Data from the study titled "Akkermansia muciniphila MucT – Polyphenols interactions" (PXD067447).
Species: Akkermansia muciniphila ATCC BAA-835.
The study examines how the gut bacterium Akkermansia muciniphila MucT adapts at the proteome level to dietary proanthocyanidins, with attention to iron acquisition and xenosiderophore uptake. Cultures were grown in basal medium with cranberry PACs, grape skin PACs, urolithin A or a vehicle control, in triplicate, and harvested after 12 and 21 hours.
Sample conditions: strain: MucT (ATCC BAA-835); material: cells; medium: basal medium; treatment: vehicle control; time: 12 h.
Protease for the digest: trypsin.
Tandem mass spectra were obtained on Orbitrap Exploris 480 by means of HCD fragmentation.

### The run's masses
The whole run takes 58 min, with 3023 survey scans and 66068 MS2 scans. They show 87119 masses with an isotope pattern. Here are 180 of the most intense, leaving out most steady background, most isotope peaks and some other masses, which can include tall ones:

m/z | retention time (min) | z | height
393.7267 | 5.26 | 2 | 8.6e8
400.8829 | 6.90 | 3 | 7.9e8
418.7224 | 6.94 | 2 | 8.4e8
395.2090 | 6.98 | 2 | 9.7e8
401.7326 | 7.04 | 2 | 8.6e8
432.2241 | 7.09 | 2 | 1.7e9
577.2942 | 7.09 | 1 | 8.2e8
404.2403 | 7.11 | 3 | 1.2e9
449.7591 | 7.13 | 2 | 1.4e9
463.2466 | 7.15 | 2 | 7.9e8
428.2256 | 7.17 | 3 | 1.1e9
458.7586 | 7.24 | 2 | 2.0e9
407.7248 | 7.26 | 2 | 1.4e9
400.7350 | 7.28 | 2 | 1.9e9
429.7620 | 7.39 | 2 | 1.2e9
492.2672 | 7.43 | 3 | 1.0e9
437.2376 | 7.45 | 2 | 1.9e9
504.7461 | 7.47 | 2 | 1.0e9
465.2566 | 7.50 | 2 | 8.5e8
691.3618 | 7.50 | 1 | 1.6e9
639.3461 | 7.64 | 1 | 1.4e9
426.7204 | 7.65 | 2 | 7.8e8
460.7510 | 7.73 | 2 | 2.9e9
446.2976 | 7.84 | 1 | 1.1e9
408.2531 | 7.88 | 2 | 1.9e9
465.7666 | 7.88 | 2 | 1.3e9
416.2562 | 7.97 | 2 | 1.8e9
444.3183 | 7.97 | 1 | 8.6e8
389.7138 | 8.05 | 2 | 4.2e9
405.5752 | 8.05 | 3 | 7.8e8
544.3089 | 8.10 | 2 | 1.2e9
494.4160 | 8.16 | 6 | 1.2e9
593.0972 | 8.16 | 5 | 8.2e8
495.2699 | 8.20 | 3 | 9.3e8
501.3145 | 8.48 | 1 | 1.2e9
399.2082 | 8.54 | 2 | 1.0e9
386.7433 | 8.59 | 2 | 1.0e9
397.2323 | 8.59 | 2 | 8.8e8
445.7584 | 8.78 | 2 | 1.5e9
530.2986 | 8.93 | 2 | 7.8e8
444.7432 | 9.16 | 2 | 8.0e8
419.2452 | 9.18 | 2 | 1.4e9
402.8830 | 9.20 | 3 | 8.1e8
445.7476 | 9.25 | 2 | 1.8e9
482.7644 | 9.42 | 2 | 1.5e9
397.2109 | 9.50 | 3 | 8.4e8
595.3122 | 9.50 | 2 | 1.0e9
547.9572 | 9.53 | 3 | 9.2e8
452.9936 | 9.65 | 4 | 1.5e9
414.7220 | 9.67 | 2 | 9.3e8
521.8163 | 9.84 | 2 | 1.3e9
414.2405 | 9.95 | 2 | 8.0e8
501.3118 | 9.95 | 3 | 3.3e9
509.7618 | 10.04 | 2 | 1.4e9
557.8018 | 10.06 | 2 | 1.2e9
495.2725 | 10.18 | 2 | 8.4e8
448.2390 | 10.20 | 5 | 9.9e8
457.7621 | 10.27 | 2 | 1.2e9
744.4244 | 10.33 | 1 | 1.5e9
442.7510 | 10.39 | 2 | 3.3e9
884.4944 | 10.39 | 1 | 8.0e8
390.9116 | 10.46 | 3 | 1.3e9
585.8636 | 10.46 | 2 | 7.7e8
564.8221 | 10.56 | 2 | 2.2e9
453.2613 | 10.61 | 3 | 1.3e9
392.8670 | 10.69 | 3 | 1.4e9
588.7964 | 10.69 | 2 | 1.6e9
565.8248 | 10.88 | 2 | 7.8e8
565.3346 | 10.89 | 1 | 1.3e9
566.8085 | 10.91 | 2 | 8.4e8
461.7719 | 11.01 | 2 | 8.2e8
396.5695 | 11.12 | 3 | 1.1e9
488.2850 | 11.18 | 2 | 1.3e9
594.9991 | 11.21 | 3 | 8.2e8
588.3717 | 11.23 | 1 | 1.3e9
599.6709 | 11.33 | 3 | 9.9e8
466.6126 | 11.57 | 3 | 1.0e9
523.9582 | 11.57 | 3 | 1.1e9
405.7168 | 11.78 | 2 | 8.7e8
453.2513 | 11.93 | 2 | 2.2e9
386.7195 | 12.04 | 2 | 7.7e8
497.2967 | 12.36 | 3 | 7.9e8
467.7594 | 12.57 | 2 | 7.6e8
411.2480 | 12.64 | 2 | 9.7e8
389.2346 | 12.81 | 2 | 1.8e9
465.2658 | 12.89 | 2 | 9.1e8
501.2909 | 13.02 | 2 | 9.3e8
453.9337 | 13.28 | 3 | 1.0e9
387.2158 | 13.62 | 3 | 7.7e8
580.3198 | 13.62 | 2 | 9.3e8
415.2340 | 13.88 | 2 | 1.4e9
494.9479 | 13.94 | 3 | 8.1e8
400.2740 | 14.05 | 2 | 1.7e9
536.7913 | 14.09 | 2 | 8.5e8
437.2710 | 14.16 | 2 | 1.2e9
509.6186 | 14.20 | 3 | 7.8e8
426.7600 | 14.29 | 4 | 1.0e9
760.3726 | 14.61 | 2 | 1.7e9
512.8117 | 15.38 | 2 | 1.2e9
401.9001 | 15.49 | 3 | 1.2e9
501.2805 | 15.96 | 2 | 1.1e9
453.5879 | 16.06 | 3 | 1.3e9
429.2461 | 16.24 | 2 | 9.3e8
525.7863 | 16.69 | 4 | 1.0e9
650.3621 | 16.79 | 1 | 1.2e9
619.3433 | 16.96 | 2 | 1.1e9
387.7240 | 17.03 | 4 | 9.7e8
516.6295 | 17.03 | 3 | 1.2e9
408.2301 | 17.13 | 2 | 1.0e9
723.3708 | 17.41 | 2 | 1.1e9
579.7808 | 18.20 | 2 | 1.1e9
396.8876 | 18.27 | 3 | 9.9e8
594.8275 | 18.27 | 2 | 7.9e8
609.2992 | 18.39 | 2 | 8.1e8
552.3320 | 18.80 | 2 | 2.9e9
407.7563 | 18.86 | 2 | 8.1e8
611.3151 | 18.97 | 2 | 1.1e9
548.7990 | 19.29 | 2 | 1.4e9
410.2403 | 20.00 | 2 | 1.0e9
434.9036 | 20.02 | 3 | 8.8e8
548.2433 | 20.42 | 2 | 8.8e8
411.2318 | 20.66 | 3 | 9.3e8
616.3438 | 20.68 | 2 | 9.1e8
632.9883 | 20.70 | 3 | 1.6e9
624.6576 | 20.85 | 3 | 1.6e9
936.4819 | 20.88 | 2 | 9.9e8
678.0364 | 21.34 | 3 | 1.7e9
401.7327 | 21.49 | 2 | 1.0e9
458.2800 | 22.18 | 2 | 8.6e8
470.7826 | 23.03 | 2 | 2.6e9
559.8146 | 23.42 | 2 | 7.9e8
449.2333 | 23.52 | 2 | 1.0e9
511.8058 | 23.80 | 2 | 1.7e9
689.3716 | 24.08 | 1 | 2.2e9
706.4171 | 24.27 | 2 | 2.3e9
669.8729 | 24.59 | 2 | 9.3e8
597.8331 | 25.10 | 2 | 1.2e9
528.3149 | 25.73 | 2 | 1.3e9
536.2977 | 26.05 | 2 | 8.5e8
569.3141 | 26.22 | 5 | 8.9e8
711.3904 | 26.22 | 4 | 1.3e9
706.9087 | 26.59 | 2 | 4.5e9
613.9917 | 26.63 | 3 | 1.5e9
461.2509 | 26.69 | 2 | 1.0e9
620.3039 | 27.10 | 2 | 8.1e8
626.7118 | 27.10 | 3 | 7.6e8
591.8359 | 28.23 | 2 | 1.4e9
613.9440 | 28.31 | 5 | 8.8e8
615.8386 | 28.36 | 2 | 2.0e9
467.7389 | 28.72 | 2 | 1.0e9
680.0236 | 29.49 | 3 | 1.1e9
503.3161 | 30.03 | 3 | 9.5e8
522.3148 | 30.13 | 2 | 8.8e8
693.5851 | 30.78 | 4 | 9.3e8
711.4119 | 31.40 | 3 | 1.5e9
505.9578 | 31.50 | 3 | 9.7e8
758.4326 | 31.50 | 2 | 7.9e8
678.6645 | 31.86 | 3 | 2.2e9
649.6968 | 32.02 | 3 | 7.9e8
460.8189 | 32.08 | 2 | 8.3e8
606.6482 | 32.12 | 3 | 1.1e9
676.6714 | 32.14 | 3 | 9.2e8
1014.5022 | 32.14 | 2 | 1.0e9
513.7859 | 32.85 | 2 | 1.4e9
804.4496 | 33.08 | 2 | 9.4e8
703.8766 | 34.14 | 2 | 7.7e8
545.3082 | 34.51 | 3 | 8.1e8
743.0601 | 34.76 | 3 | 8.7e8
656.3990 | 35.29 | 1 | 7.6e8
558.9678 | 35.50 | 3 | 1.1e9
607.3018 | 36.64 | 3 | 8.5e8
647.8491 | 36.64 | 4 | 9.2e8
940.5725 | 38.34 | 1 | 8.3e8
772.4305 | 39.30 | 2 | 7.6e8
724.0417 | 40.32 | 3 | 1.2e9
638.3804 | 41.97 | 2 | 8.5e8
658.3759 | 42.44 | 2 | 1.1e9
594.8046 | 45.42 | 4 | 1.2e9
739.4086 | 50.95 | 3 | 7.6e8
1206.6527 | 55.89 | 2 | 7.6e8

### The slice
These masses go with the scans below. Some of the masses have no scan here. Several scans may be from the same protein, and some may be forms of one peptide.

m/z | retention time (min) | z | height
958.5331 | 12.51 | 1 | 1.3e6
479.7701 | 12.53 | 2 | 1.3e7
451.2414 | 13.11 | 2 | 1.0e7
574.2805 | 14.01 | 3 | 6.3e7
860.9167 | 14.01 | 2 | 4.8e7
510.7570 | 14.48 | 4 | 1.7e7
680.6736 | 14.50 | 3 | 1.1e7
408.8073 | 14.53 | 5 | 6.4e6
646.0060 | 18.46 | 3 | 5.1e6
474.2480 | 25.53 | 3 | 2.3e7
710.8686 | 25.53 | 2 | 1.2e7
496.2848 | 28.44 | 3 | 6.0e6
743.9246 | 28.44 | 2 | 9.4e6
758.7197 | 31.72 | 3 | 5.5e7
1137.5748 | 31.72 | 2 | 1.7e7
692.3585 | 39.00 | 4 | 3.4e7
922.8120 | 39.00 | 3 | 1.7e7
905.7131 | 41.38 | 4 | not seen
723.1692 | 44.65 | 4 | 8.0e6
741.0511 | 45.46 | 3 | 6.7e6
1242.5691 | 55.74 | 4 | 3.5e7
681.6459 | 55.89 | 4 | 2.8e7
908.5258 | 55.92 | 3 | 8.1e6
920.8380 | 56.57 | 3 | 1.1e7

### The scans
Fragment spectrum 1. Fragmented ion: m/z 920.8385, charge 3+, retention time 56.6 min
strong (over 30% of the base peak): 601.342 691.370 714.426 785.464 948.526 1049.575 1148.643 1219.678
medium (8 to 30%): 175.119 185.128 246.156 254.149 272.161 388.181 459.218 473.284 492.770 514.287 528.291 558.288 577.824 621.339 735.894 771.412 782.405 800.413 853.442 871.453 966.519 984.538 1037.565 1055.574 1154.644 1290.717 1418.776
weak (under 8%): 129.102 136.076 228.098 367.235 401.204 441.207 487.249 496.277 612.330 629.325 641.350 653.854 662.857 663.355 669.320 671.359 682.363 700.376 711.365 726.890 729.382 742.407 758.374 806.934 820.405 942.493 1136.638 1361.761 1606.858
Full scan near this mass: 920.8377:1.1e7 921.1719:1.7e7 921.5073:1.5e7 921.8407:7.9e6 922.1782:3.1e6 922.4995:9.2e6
Fragment annotation:
136.076	imm. Y
175.119	y1+
185.128	b2+
246.156	y2+
254.149	b3-H2O+
272.161	b3+
367.235	b4-H2O+
401.204	int ASLE
473.284	y4+
496.277	b5-H2O+
514.287	b5+
601.342	y5+
711.365	b8-H2O+
714.426	y6+
729.382	b8+
782.405	b9-H2O+
785.464	y7+
800.413	b9+
853.442	b10-H2O+
871.453	b10+
948.526	y8+
966.519	b11-H2O+
984.538	b11+
1037.565	b12-H2O+
1049.575	y9+
1055.574	b12+
1136.638	b13-H2O+
1148.643	y10+
1154.644	b13+
1219.678	y11+
1290.717	y12+
1361.761	y13+
1418.776	y14+
1606.858	y16+
Match: IASLEGGTAALAVSTGAAAVTYAIQNIAR 99%
Protein: O-acetylhomoserine/O-acetylserine sulfhydrylase (Amuc_2013, B2UP52)

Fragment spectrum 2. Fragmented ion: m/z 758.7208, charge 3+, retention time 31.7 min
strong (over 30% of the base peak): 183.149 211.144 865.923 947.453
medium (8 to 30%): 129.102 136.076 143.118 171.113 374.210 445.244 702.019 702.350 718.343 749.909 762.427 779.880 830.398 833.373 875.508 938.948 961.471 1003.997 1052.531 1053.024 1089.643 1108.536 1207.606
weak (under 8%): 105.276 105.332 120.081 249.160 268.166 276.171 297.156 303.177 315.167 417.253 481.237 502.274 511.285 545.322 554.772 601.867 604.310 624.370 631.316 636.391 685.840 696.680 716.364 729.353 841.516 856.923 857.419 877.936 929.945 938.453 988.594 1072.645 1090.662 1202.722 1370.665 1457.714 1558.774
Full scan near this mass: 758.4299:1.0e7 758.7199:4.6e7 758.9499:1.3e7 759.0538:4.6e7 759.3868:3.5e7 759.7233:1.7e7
Fragment annotation:
120.081	imm. F
136.076	imm. Y
143.118	a2+
171.113	b2+
183.149	int PI-CO
211.144	int PI
268.166	b3+
276.171	int FK
303.177	y3+
374.210	y4+
445.244	int PIYA
481.237	y9++
502.274	y5+
554.772	y10++
604.310	y11++
631.316	y6+
685.840	y12++
702.019	y19+++
702.350	y19+++ isotope
718.343	y7+
729.353	y13++
779.880	y14++
830.398	y15++
833.373	y8+
856.923	y16-H2O++
857.419	y16-NH3++
865.923	y16++
877.936	b16-H2O++
938.453	y17-H2O++
938.948	y17-NH3++
947.453	y17++
961.471	y9+
1003.997	y18++
1052.531	y19++
1053.024	y19++ isotope
1108.536	y10+
1207.606	y11+
1370.665	y12+
1457.714	y13+
1558.774	y14+
Match: AVPIYATTSYVFKDSEQAAGR 99%
Protein: O-acetylhomoserine/O-acetylserine sulfhydrylase (Amuc_2013, B2UP52)

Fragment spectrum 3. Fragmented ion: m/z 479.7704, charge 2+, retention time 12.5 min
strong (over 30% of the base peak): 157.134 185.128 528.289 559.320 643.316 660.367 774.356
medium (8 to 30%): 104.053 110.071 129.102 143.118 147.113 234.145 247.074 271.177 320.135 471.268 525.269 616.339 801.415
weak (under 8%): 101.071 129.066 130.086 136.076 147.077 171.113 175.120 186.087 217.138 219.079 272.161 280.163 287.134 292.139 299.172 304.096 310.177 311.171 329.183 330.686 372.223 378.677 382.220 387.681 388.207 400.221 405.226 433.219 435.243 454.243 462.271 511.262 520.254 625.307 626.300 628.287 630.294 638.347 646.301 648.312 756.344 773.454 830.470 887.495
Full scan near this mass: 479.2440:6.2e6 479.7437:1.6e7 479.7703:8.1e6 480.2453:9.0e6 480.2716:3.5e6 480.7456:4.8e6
Fragment annotation:
101.071	a2+
129.066	b2+
175.120	y1+
186.087	b3+
271.177	a4+
272.161	int GIT
280.163	y5++
299.172	b4+
329.183	int GGIT
330.686	y6++
372.223	a5+
400.221	b5+
435.243	y9-H2O++
462.271	y4+
559.320	y5+
660.367	y6+
773.454	y7+
830.470	y8+
887.495	y9+
Match: AGGITPSTVR 99%
Protein: O-acetylhomoserine/O-acetylserine sulfhydrylase (Amuc_2013, B2UP52)

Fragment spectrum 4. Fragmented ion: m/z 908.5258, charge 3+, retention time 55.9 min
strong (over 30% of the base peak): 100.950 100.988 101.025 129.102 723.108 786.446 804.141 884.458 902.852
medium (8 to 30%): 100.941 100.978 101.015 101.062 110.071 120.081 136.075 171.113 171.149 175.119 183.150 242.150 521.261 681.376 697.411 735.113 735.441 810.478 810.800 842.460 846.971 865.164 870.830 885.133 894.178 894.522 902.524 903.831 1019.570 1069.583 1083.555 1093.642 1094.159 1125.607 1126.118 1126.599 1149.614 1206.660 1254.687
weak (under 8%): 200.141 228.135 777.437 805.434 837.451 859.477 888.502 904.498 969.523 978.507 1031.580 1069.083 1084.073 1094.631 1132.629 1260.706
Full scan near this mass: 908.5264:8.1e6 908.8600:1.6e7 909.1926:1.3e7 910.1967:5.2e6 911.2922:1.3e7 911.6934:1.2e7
Fragment annotation:
136.075	imm. Y
171.149	a2+
521.261	y4+
697.411	b13++
804.141	y21+++
805.434	y6+
894.522	b17-H2O++
902.524	parent-H2O+++
902.852	parent-NH3+++
1031.580	y8+
1093.642	b20-NH3++
1254.687	y22-NH3++
Match: VVDGADIGRLLKRVAELLQRPEYL 60%
Protein: Dihydrolipoamide acetyltransferase component of pyruvate dehydrogenase complex (Amuc_0885, B2UQI3), if the peptide is right

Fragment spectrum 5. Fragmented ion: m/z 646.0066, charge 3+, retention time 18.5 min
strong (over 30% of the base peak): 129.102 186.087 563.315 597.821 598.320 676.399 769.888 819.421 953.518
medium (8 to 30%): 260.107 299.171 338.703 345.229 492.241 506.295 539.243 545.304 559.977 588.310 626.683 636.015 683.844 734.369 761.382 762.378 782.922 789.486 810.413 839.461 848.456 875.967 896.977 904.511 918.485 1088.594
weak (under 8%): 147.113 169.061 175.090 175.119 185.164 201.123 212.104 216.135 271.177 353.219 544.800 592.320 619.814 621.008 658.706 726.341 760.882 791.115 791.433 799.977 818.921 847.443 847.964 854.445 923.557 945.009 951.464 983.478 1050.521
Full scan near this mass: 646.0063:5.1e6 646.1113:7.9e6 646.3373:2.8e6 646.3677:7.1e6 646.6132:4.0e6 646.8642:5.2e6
Fragment annotation:
169.061	b2-NH3+
175.119	y1+
186.087	b2+
271.177	a3+
299.171	b3+
588.310	y6+
597.821	y11++
598.320	y11++ isotope
683.844	y13++
734.369	y14++
760.882	y15-H2O++
761.382	y15-H2O++ isotope
769.888	y15++
810.413	y16-H2O++
819.421	y16++
875.967	y17++
Match: ANIVATGDHRVVDGADIGR 99%
Protein: Dihydrolipoamide acetyltransferase component of pyruvate dehydrogenase complex (Amuc_0885, B2UQI3)

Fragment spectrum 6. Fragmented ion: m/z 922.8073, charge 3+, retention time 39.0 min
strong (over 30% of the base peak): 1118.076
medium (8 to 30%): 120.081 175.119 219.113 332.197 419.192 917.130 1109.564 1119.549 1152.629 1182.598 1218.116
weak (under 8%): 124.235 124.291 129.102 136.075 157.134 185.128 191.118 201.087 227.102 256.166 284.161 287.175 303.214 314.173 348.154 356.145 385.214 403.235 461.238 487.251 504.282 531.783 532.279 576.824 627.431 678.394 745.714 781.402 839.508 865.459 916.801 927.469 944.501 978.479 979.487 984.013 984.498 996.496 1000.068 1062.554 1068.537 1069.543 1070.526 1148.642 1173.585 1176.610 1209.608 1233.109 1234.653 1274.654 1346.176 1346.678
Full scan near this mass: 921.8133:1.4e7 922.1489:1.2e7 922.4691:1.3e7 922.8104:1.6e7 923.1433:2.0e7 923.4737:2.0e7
Fragment annotation:
120.081	imm. F
136.075	imm. Y
157.134	int AL-CO
175.119	y1+
185.128	int AL
191.118	a2+
201.087	int AE
219.113	b2+
227.102	int EP
256.166	int ALA
303.214	y2+
314.173	int LAE
332.197	b3+
403.235	b4+
504.282	a5+
531.783	y9++
532.279	b5+
678.394	y5+
916.801	parent-H2O+++
917.130	parent-NH3+++
927.469	y15++
984.013	y16++
1062.554	y9+
1069.543	y18++
1109.564	y19-NH3++
1118.076	y19++
1173.585	y20-H2O++
1176.610	y10+
1182.598	y20++
1209.608	y21-NH3++
1218.116	y21++
1274.654	y22++
1346.678	b12+
Match: FALAEPGNIYNRLMNPTADVFEKR 99%
Protein: O-acetylhomoserine/O-acetylserine sulfhydrylase (Amuc_2013, B2UP52)
Likely also present: LGMHLAGTSQPEESISYFDEILDPSEPDPVRKK, 4+, precursor 922.21. Ions: y5+ 627.431, b8+ 781.402, y7+ 839.508, b10+ 996.496

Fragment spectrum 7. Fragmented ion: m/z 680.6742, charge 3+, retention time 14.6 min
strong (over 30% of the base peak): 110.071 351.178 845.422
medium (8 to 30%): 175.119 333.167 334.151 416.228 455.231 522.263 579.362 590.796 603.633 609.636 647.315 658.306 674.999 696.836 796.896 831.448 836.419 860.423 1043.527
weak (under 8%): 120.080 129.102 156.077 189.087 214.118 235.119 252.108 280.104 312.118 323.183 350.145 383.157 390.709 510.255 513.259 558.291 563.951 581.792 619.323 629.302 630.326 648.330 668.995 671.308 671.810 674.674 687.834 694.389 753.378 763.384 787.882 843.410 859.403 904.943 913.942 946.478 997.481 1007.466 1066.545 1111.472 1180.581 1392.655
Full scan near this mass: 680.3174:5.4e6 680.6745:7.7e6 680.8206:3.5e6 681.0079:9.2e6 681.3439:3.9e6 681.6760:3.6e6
Fragment annotation:
110.071	imm. H
175.119	y1+
214.118	b2+
235.119	int HP
252.108	int NH
323.183	a3+
333.167	b3-H2O+
334.151	b3-NH3+
350.145	int PDH
351.178	b3+
416.228	y6++
510.255	int PSLPD
513.259	y8-H2O++
522.263	y8++
563.951	y14+++
579.362	y4+
581.792	y9-H2O++
590.796	y9++
609.636	y15+++
647.315	int PSLPDH
674.674	parent-H2O+++
674.999	parent-NH3+++
687.834	y11-H2O++
694.389	y5+
696.836	y11++
753.378	y12++
787.882	b14++
796.896	y13++
831.448	y6+
836.419	y14-H2O++
843.410	b8-NH3+
845.422	y14++
860.423	b8+
904.943	y15-H2O++
913.942	y15++
946.478	y7+
997.481	b9+
1043.527	y8+
1180.581	y9+
1392.655	y11+
Match: VNHPSLPDHPDHDLYKR 99%
Protein: O-acetylhomoserine/O-acetylserine sulfhydrylase (Amuc_2013, B2UP52)

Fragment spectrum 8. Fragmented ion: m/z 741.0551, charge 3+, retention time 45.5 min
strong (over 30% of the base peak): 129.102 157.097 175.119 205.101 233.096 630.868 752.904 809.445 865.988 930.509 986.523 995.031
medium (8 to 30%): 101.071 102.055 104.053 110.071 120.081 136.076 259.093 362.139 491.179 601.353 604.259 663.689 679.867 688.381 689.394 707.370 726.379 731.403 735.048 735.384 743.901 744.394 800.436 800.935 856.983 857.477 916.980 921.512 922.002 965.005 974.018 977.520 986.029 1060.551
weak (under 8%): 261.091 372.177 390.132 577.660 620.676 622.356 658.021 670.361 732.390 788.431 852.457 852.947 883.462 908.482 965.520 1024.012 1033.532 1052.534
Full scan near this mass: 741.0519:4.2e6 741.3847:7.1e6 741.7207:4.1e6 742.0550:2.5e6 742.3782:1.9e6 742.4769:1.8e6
Fragment annotation:
101.071	imm. Q
102.055	imm. E
104.053	imm. M
136.076	imm. Y
175.119	y1+
205.101	a2+
233.096	b2+
259.093	int EE
261.091	int ME
362.139	b3+
372.177	int EEL
390.132	int MEE
491.179	b4+
601.353	y5+
620.676	y15+++
622.356	y10-NH3++
630.868	y10++
663.689	y16+++
679.867	y11-NH3++
688.381	y11++
707.370	y17+++
735.048	parent-H2O+++
735.384	parent-H2O+++ isotope
743.901	y12-H2O++
744.394	y12-NH3++
752.904	y12++
800.436	y13-H2O++
800.935	y13-NH3++
809.445	y13++
856.983	y14-H2O++
857.477	y14-NH3++
865.988	y14++
921.512	y15-H2O++
922.002	y15-NH3++
930.509	y15++
986.029	y16-H2O++
986.523	y16-NH3++
995.031	y16++
1024.012	b17++
1060.551	y17++
Match: TMEELLEDYNRLIAQARR 99%
Protein: Dihydrolipoamide acetyltransferase component of pyruvate dehydrogenase complex (Amuc_0885, B2UQI3)

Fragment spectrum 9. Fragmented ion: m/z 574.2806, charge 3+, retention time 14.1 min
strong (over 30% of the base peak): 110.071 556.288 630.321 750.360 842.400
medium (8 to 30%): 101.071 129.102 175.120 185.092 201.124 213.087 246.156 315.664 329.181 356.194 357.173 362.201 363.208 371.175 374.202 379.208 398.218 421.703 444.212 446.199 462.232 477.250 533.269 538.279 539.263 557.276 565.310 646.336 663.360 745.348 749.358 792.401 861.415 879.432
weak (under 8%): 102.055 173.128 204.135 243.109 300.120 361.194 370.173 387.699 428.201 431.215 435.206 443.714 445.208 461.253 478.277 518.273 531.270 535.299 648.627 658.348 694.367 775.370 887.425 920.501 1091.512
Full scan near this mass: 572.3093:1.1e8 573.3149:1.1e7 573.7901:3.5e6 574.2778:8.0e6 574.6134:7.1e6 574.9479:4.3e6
Fragment annotation:
101.071	a1+
102.055	imm. E
110.071	imm. H
175.120	y1+
185.092	int SP
213.087	int PD
246.156	y2+
300.120	int SPD
315.664	y6++
361.194	b3-H2O+
379.208	b3+
387.699	b7-H2O++
421.703	y8++
431.215	b8-H2O++
445.208	y4-NH3+
461.253	b4-NH3+
462.232	y4+
478.277	b4+
518.273	b5-NH3+
533.269	y5+
535.299	b5+
630.321	y6+
646.336	b6-NH3+
663.360	b6+
745.348	y7+
775.370	b7-NH3+
792.401	b7+
842.400	y8+
861.415	b8-H2O+
879.432	b8+
1091.512	b10+
Match: QIHVGQESPDPATDAR 99%
Protein: O-acetylhomoserine/O-acetylserine sulfhydrylase (Amuc_2013, B2UP52)

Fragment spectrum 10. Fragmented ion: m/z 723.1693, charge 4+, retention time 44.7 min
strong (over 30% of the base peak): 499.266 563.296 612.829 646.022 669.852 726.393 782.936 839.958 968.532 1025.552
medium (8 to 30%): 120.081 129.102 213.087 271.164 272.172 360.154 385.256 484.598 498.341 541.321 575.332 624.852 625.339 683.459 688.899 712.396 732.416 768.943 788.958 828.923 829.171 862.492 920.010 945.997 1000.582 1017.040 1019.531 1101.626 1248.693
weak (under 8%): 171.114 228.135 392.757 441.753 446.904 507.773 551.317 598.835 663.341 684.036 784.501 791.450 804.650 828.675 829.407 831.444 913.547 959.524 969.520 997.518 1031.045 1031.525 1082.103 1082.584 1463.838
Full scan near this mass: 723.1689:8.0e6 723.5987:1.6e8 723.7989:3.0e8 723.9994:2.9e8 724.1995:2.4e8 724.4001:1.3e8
Fragment annotation: no ion series assigned
Match: unassigned

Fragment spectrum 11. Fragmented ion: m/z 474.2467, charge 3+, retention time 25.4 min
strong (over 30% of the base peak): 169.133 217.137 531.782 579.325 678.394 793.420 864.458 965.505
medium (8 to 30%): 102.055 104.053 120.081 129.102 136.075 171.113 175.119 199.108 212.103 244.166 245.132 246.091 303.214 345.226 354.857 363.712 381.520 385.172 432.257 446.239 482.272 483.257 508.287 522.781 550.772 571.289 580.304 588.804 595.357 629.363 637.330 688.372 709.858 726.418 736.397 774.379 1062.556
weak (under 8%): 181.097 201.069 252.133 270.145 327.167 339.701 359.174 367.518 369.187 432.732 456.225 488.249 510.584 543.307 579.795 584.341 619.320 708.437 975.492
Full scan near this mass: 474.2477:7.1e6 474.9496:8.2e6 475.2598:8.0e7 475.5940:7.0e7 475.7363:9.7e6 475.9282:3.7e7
Relative to scan 6, the neutral mass is about 1345.68 Da lighter. Recurring here: that scan's y1+, y2+, y5+, y9+ and y9++.
Fragment annotation:
102.055	imm. E
104.053	imm. M
120.081	imm. F
171.113	int PT-CO
175.119	y1+
181.097	int PT-H2O
199.108	int PT
212.103	int NP
217.137	a2+
245.132	b2+
246.091	int MN
252.133	int PTA-H2O
270.145	int PTA
303.214	y2+
339.701	y5++
354.857	y9+++
359.174	b3+
385.172	int PTAD
432.257	y3+
432.732	y7++
456.225	b4+
483.257	y8++
522.781	y9-H2O++
531.782	y9++
579.325	y4+
579.795	y10-H2O++
588.804	y10++
678.394	y5+
793.420	y6+
864.458	y7+
965.505	y8+
1062.556	y9+
Match: LMNPTADVFEKR 99%
Protein: O-acetylhomoserine/O-acetylserine sulfhydrylase (Amuc_2013, B2UP52)

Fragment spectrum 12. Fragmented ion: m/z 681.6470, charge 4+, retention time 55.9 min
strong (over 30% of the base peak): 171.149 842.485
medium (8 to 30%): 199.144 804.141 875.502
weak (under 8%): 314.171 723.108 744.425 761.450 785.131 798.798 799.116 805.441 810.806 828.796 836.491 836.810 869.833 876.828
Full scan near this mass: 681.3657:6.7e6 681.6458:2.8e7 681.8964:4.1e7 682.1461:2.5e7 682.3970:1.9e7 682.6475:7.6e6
Fragment annotation:
171.149	a2+
199.144	b2+
314.171	b3+
723.108	y18+++
761.450	y19+++
785.131	y20+++
804.141	y21+++
842.485	y22+++
875.502	y23+++
Match: VVDGADIGRLLKRVAELLQRPEYL 90%
Protein: Dihydrolipoamide acetyltransferase component of pyruvate dehydrogenase complex (Amuc_0885, B2UQI3)

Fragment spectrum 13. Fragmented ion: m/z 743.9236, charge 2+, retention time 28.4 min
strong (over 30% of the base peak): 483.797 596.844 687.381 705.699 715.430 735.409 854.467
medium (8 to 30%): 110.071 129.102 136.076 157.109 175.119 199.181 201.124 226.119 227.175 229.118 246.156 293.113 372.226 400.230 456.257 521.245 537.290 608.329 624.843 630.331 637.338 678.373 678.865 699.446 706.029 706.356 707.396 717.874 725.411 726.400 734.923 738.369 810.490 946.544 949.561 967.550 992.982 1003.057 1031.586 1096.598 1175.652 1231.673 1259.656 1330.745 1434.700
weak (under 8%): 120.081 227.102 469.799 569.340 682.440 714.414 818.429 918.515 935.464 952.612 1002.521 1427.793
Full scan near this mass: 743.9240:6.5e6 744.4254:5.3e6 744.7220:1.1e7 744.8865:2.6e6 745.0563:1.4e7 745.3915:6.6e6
Fragment annotation:
136.076	imm. Y
456.257	b4+
483.797	b8++
569.340	b5+
596.844	b10++
678.373	b11++
734.923	parent-H2O++
735.409	parent-NH3++
810.490	b7+
918.515	y7+
949.561	b8-NH3+
1031.586	y8+
1175.652	b10-NH3+
1231.673	y10+
1330.745	y11+
Match: RVAELLQRPEYL 99%
Protein: Dihydrolipoamide acetyltransferase component of pyruvate dehydrogenase complex (Amuc_0885, B2UQI3)

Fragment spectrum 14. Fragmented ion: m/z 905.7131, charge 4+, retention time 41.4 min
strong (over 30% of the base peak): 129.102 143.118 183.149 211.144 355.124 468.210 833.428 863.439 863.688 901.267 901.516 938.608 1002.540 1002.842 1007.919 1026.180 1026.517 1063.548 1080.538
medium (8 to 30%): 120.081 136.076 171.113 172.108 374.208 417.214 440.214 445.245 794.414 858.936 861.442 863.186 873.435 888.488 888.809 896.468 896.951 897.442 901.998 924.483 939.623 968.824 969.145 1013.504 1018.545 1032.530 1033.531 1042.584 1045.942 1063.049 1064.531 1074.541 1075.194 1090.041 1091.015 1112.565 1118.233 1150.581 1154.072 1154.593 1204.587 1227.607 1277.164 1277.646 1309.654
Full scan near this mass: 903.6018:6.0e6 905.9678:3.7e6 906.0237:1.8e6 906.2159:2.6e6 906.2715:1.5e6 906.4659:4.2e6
Compared with scan 2, the neutral mass is about 1345.68 Da heavier. Shared peaks include scan 2's b2+. Shifted by that mass, divided by the ion's charge: scan 2's y9++ to 1154.072 (y21++ here), y10++ to 1227.607 (y22++ here), y11++ to 1277.164 (y23++ here), y19+++ to 1150.581 (y31+++ here).
Fragment annotation:
120.081	imm. F
136.076	imm. Y
143.118	a2+
171.113	b2+
374.208	int PIY
417.214	y7++
445.245	int PIYA
833.428	y7+
863.186	y31++++
863.439	y31++++ isotope
863.688	y31++++ 2nd isotope
924.483	y17++
968.824	y26+++
1013.504	b19-NH3++
1026.180	y28+++
1026.517	y28+++ isotope
1032.530	y19++
1080.538	y29+++
1090.041	y20++
1118.233	y30+++
1150.581	y31+++
1154.072	y21++
1227.607	y22++
1277.164	y23++
Match: AVPIYATTSYVFKDSEQAAGRFALAEPGNIYNR 90%
Protein: O-acetylhomoserine/O-acetylserine sulfhydrylase (Amuc_2013, B2UP52)

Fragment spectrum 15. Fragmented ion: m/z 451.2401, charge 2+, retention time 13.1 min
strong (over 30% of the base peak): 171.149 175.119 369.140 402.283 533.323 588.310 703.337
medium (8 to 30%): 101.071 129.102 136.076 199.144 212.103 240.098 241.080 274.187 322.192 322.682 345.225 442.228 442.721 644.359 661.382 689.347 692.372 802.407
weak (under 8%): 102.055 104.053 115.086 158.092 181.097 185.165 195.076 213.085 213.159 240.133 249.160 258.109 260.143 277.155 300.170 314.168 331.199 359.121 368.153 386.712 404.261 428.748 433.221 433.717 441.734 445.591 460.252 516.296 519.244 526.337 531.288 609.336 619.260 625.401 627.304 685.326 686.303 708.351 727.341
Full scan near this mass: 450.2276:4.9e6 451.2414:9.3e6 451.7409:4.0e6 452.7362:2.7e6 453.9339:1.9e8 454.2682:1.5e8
Fragment annotation:
158.092	y1-NH3+
171.149	a2+
175.119	y1+
199.144	b2+
314.168	b3+
345.225	y3+
359.121	int DGAD
442.228	b5+
460.252	y4+
531.288	y5+
588.310	y6+
685.326	y7-H2O+
703.337	y7+
802.407	y8+
Match: VVDGADIGR 99%
Protein: Dihydrolipoamide acetyltransferase component of pyruvate dehydrogenase complex (Amuc_0885, B2UQI3)

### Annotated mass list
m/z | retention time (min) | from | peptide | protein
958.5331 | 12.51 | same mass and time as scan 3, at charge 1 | AGGITPSTVR | O-acetylhomoserine/O-acetylserine sulfhydrylase (B2UP52)
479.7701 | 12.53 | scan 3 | AGGITPSTVR | O-acetylhomoserine/O-acetylserine sulfhydrylase (B2UP52)
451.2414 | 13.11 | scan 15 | VVDGADIGR | Dihydrolipoamide acetyltransferase component of pyruvate dehydrogenase complex (B2UQI3)
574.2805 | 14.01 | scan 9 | QIHVGQESPDPATDAR | O-acetylhomoserine/O-acetylserine sulfhydrylase (B2UP52)
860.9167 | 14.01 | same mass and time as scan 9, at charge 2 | QIHVGQESPDPATDAR | O-acetylhomoserine/O-acetylserine sulfhydrylase (B2UP52)
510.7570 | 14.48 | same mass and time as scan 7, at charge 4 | VNHPSLPDHPDHDLYKR | O-acetylhomoserine/O-acetylserine sulfhydrylase (B2UP52)
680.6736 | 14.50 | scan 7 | VNHPSLPDHPDHDLYKR | O-acetylhomoserine/O-acetylserine sulfhydrylase (B2UP52)
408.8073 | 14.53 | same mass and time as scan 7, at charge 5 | VNHPSLPDHPDHDLYKR | O-acetylhomoserine/O-acetylserine sulfhydrylase (B2UP52)
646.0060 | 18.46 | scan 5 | ANIVATGDHRVVDGADIGR | Dihydrolipoamide acetyltransferase component of pyruvate dehydrogenase complex (B2UQI3)
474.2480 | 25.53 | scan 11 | LMNPTADVFEKR | O-acetylhomoserine/O-acetylserine sulfhydrylase (B2UP52)
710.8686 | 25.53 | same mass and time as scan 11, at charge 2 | LMNPTADVFEKR | O-acetylhomoserine/O-acetylserine sulfhydrylase (B2UP52)
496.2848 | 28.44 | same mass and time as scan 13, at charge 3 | RVAELLQRPEYL | Dihydrolipoamide acetyltransferase component of pyruvate dehydrogenase complex (B2UQI3)
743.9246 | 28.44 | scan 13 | RVAELLQRPEYL | Dihydrolipoamide acetyltransferase component of pyruvate dehydrogenase complex (B2UQI3)
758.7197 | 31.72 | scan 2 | AVPIYATTSYVFKDSEQAAGR | O-acetylhomoserine/O-acetylserine sulfhydrylase (B2UP52)
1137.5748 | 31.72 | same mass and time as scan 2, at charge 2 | AVPIYATTSYVFKDSEQAAGR | O-acetylhomoserine/O-acetylserine sulfhydrylase (B2UP52)
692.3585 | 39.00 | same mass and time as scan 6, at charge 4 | FALAEPGNIYNRLMNPTADVFEKR | O-acetylhomoserine/O-acetylserine sulfhydrylase (B2UP52)
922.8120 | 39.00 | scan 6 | FALAEPGNIYNRLMNPTADVFEKR | O-acetylhomoserine/O-acetylserine sulfhydrylase (B2UP52)
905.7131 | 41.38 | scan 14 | AVPIYATTSYVFKDSEQAAGRFALAEPGNIYNR | O-acetylhomoserine/O-acetylserine sulfhydrylase (B2UP52)
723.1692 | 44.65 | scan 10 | unassigned | -
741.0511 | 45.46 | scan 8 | TMEELLEDYNRLIAQARR | Dihydrolipoamide acetyltransferase component of pyruvate dehydrogenase complex (B2UQI3)
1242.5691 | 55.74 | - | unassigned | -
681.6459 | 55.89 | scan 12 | VVDGADIGRLLKRVAELLQRPEYL | Dihydrolipoamide acetyltransferase component of pyruvate dehydrogenase complex (B2UQI3)
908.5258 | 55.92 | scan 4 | VVDGADIGRLLKRVAELLQRPEYL (uncertain) | Dihydrolipoamide acetyltransferase component of pyruvate dehydrogenase complex (B2UQI3), if the peptide is right
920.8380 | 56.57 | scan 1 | IASLEGGTAALAVSTGAAAVTYAIQNIAR | O-acetylhomoserine/O-acetylserine sulfhydrylase (B2UP52)

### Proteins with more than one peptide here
- Scans 1, 2, 3, 6, 7, 9, 11 and 14: 8 peptides of O-acetylhomoserine/O-acetylserine sulfhydrylase (Amuc_2013, B2UP52). These scans cover residues 11-100, 318-334 and 396-405 of its 428 residues.
- Scans 5, 8, 12, 13 and 15: 5 peptides of Dihydrolipoamide acetyltransferase component of pyruvate dehydrogenase complex (Amuc_0885, B2UQI3). These scans cover residues 312-329 and 391-424 of its 424 residues. Scan 4 may belong here too.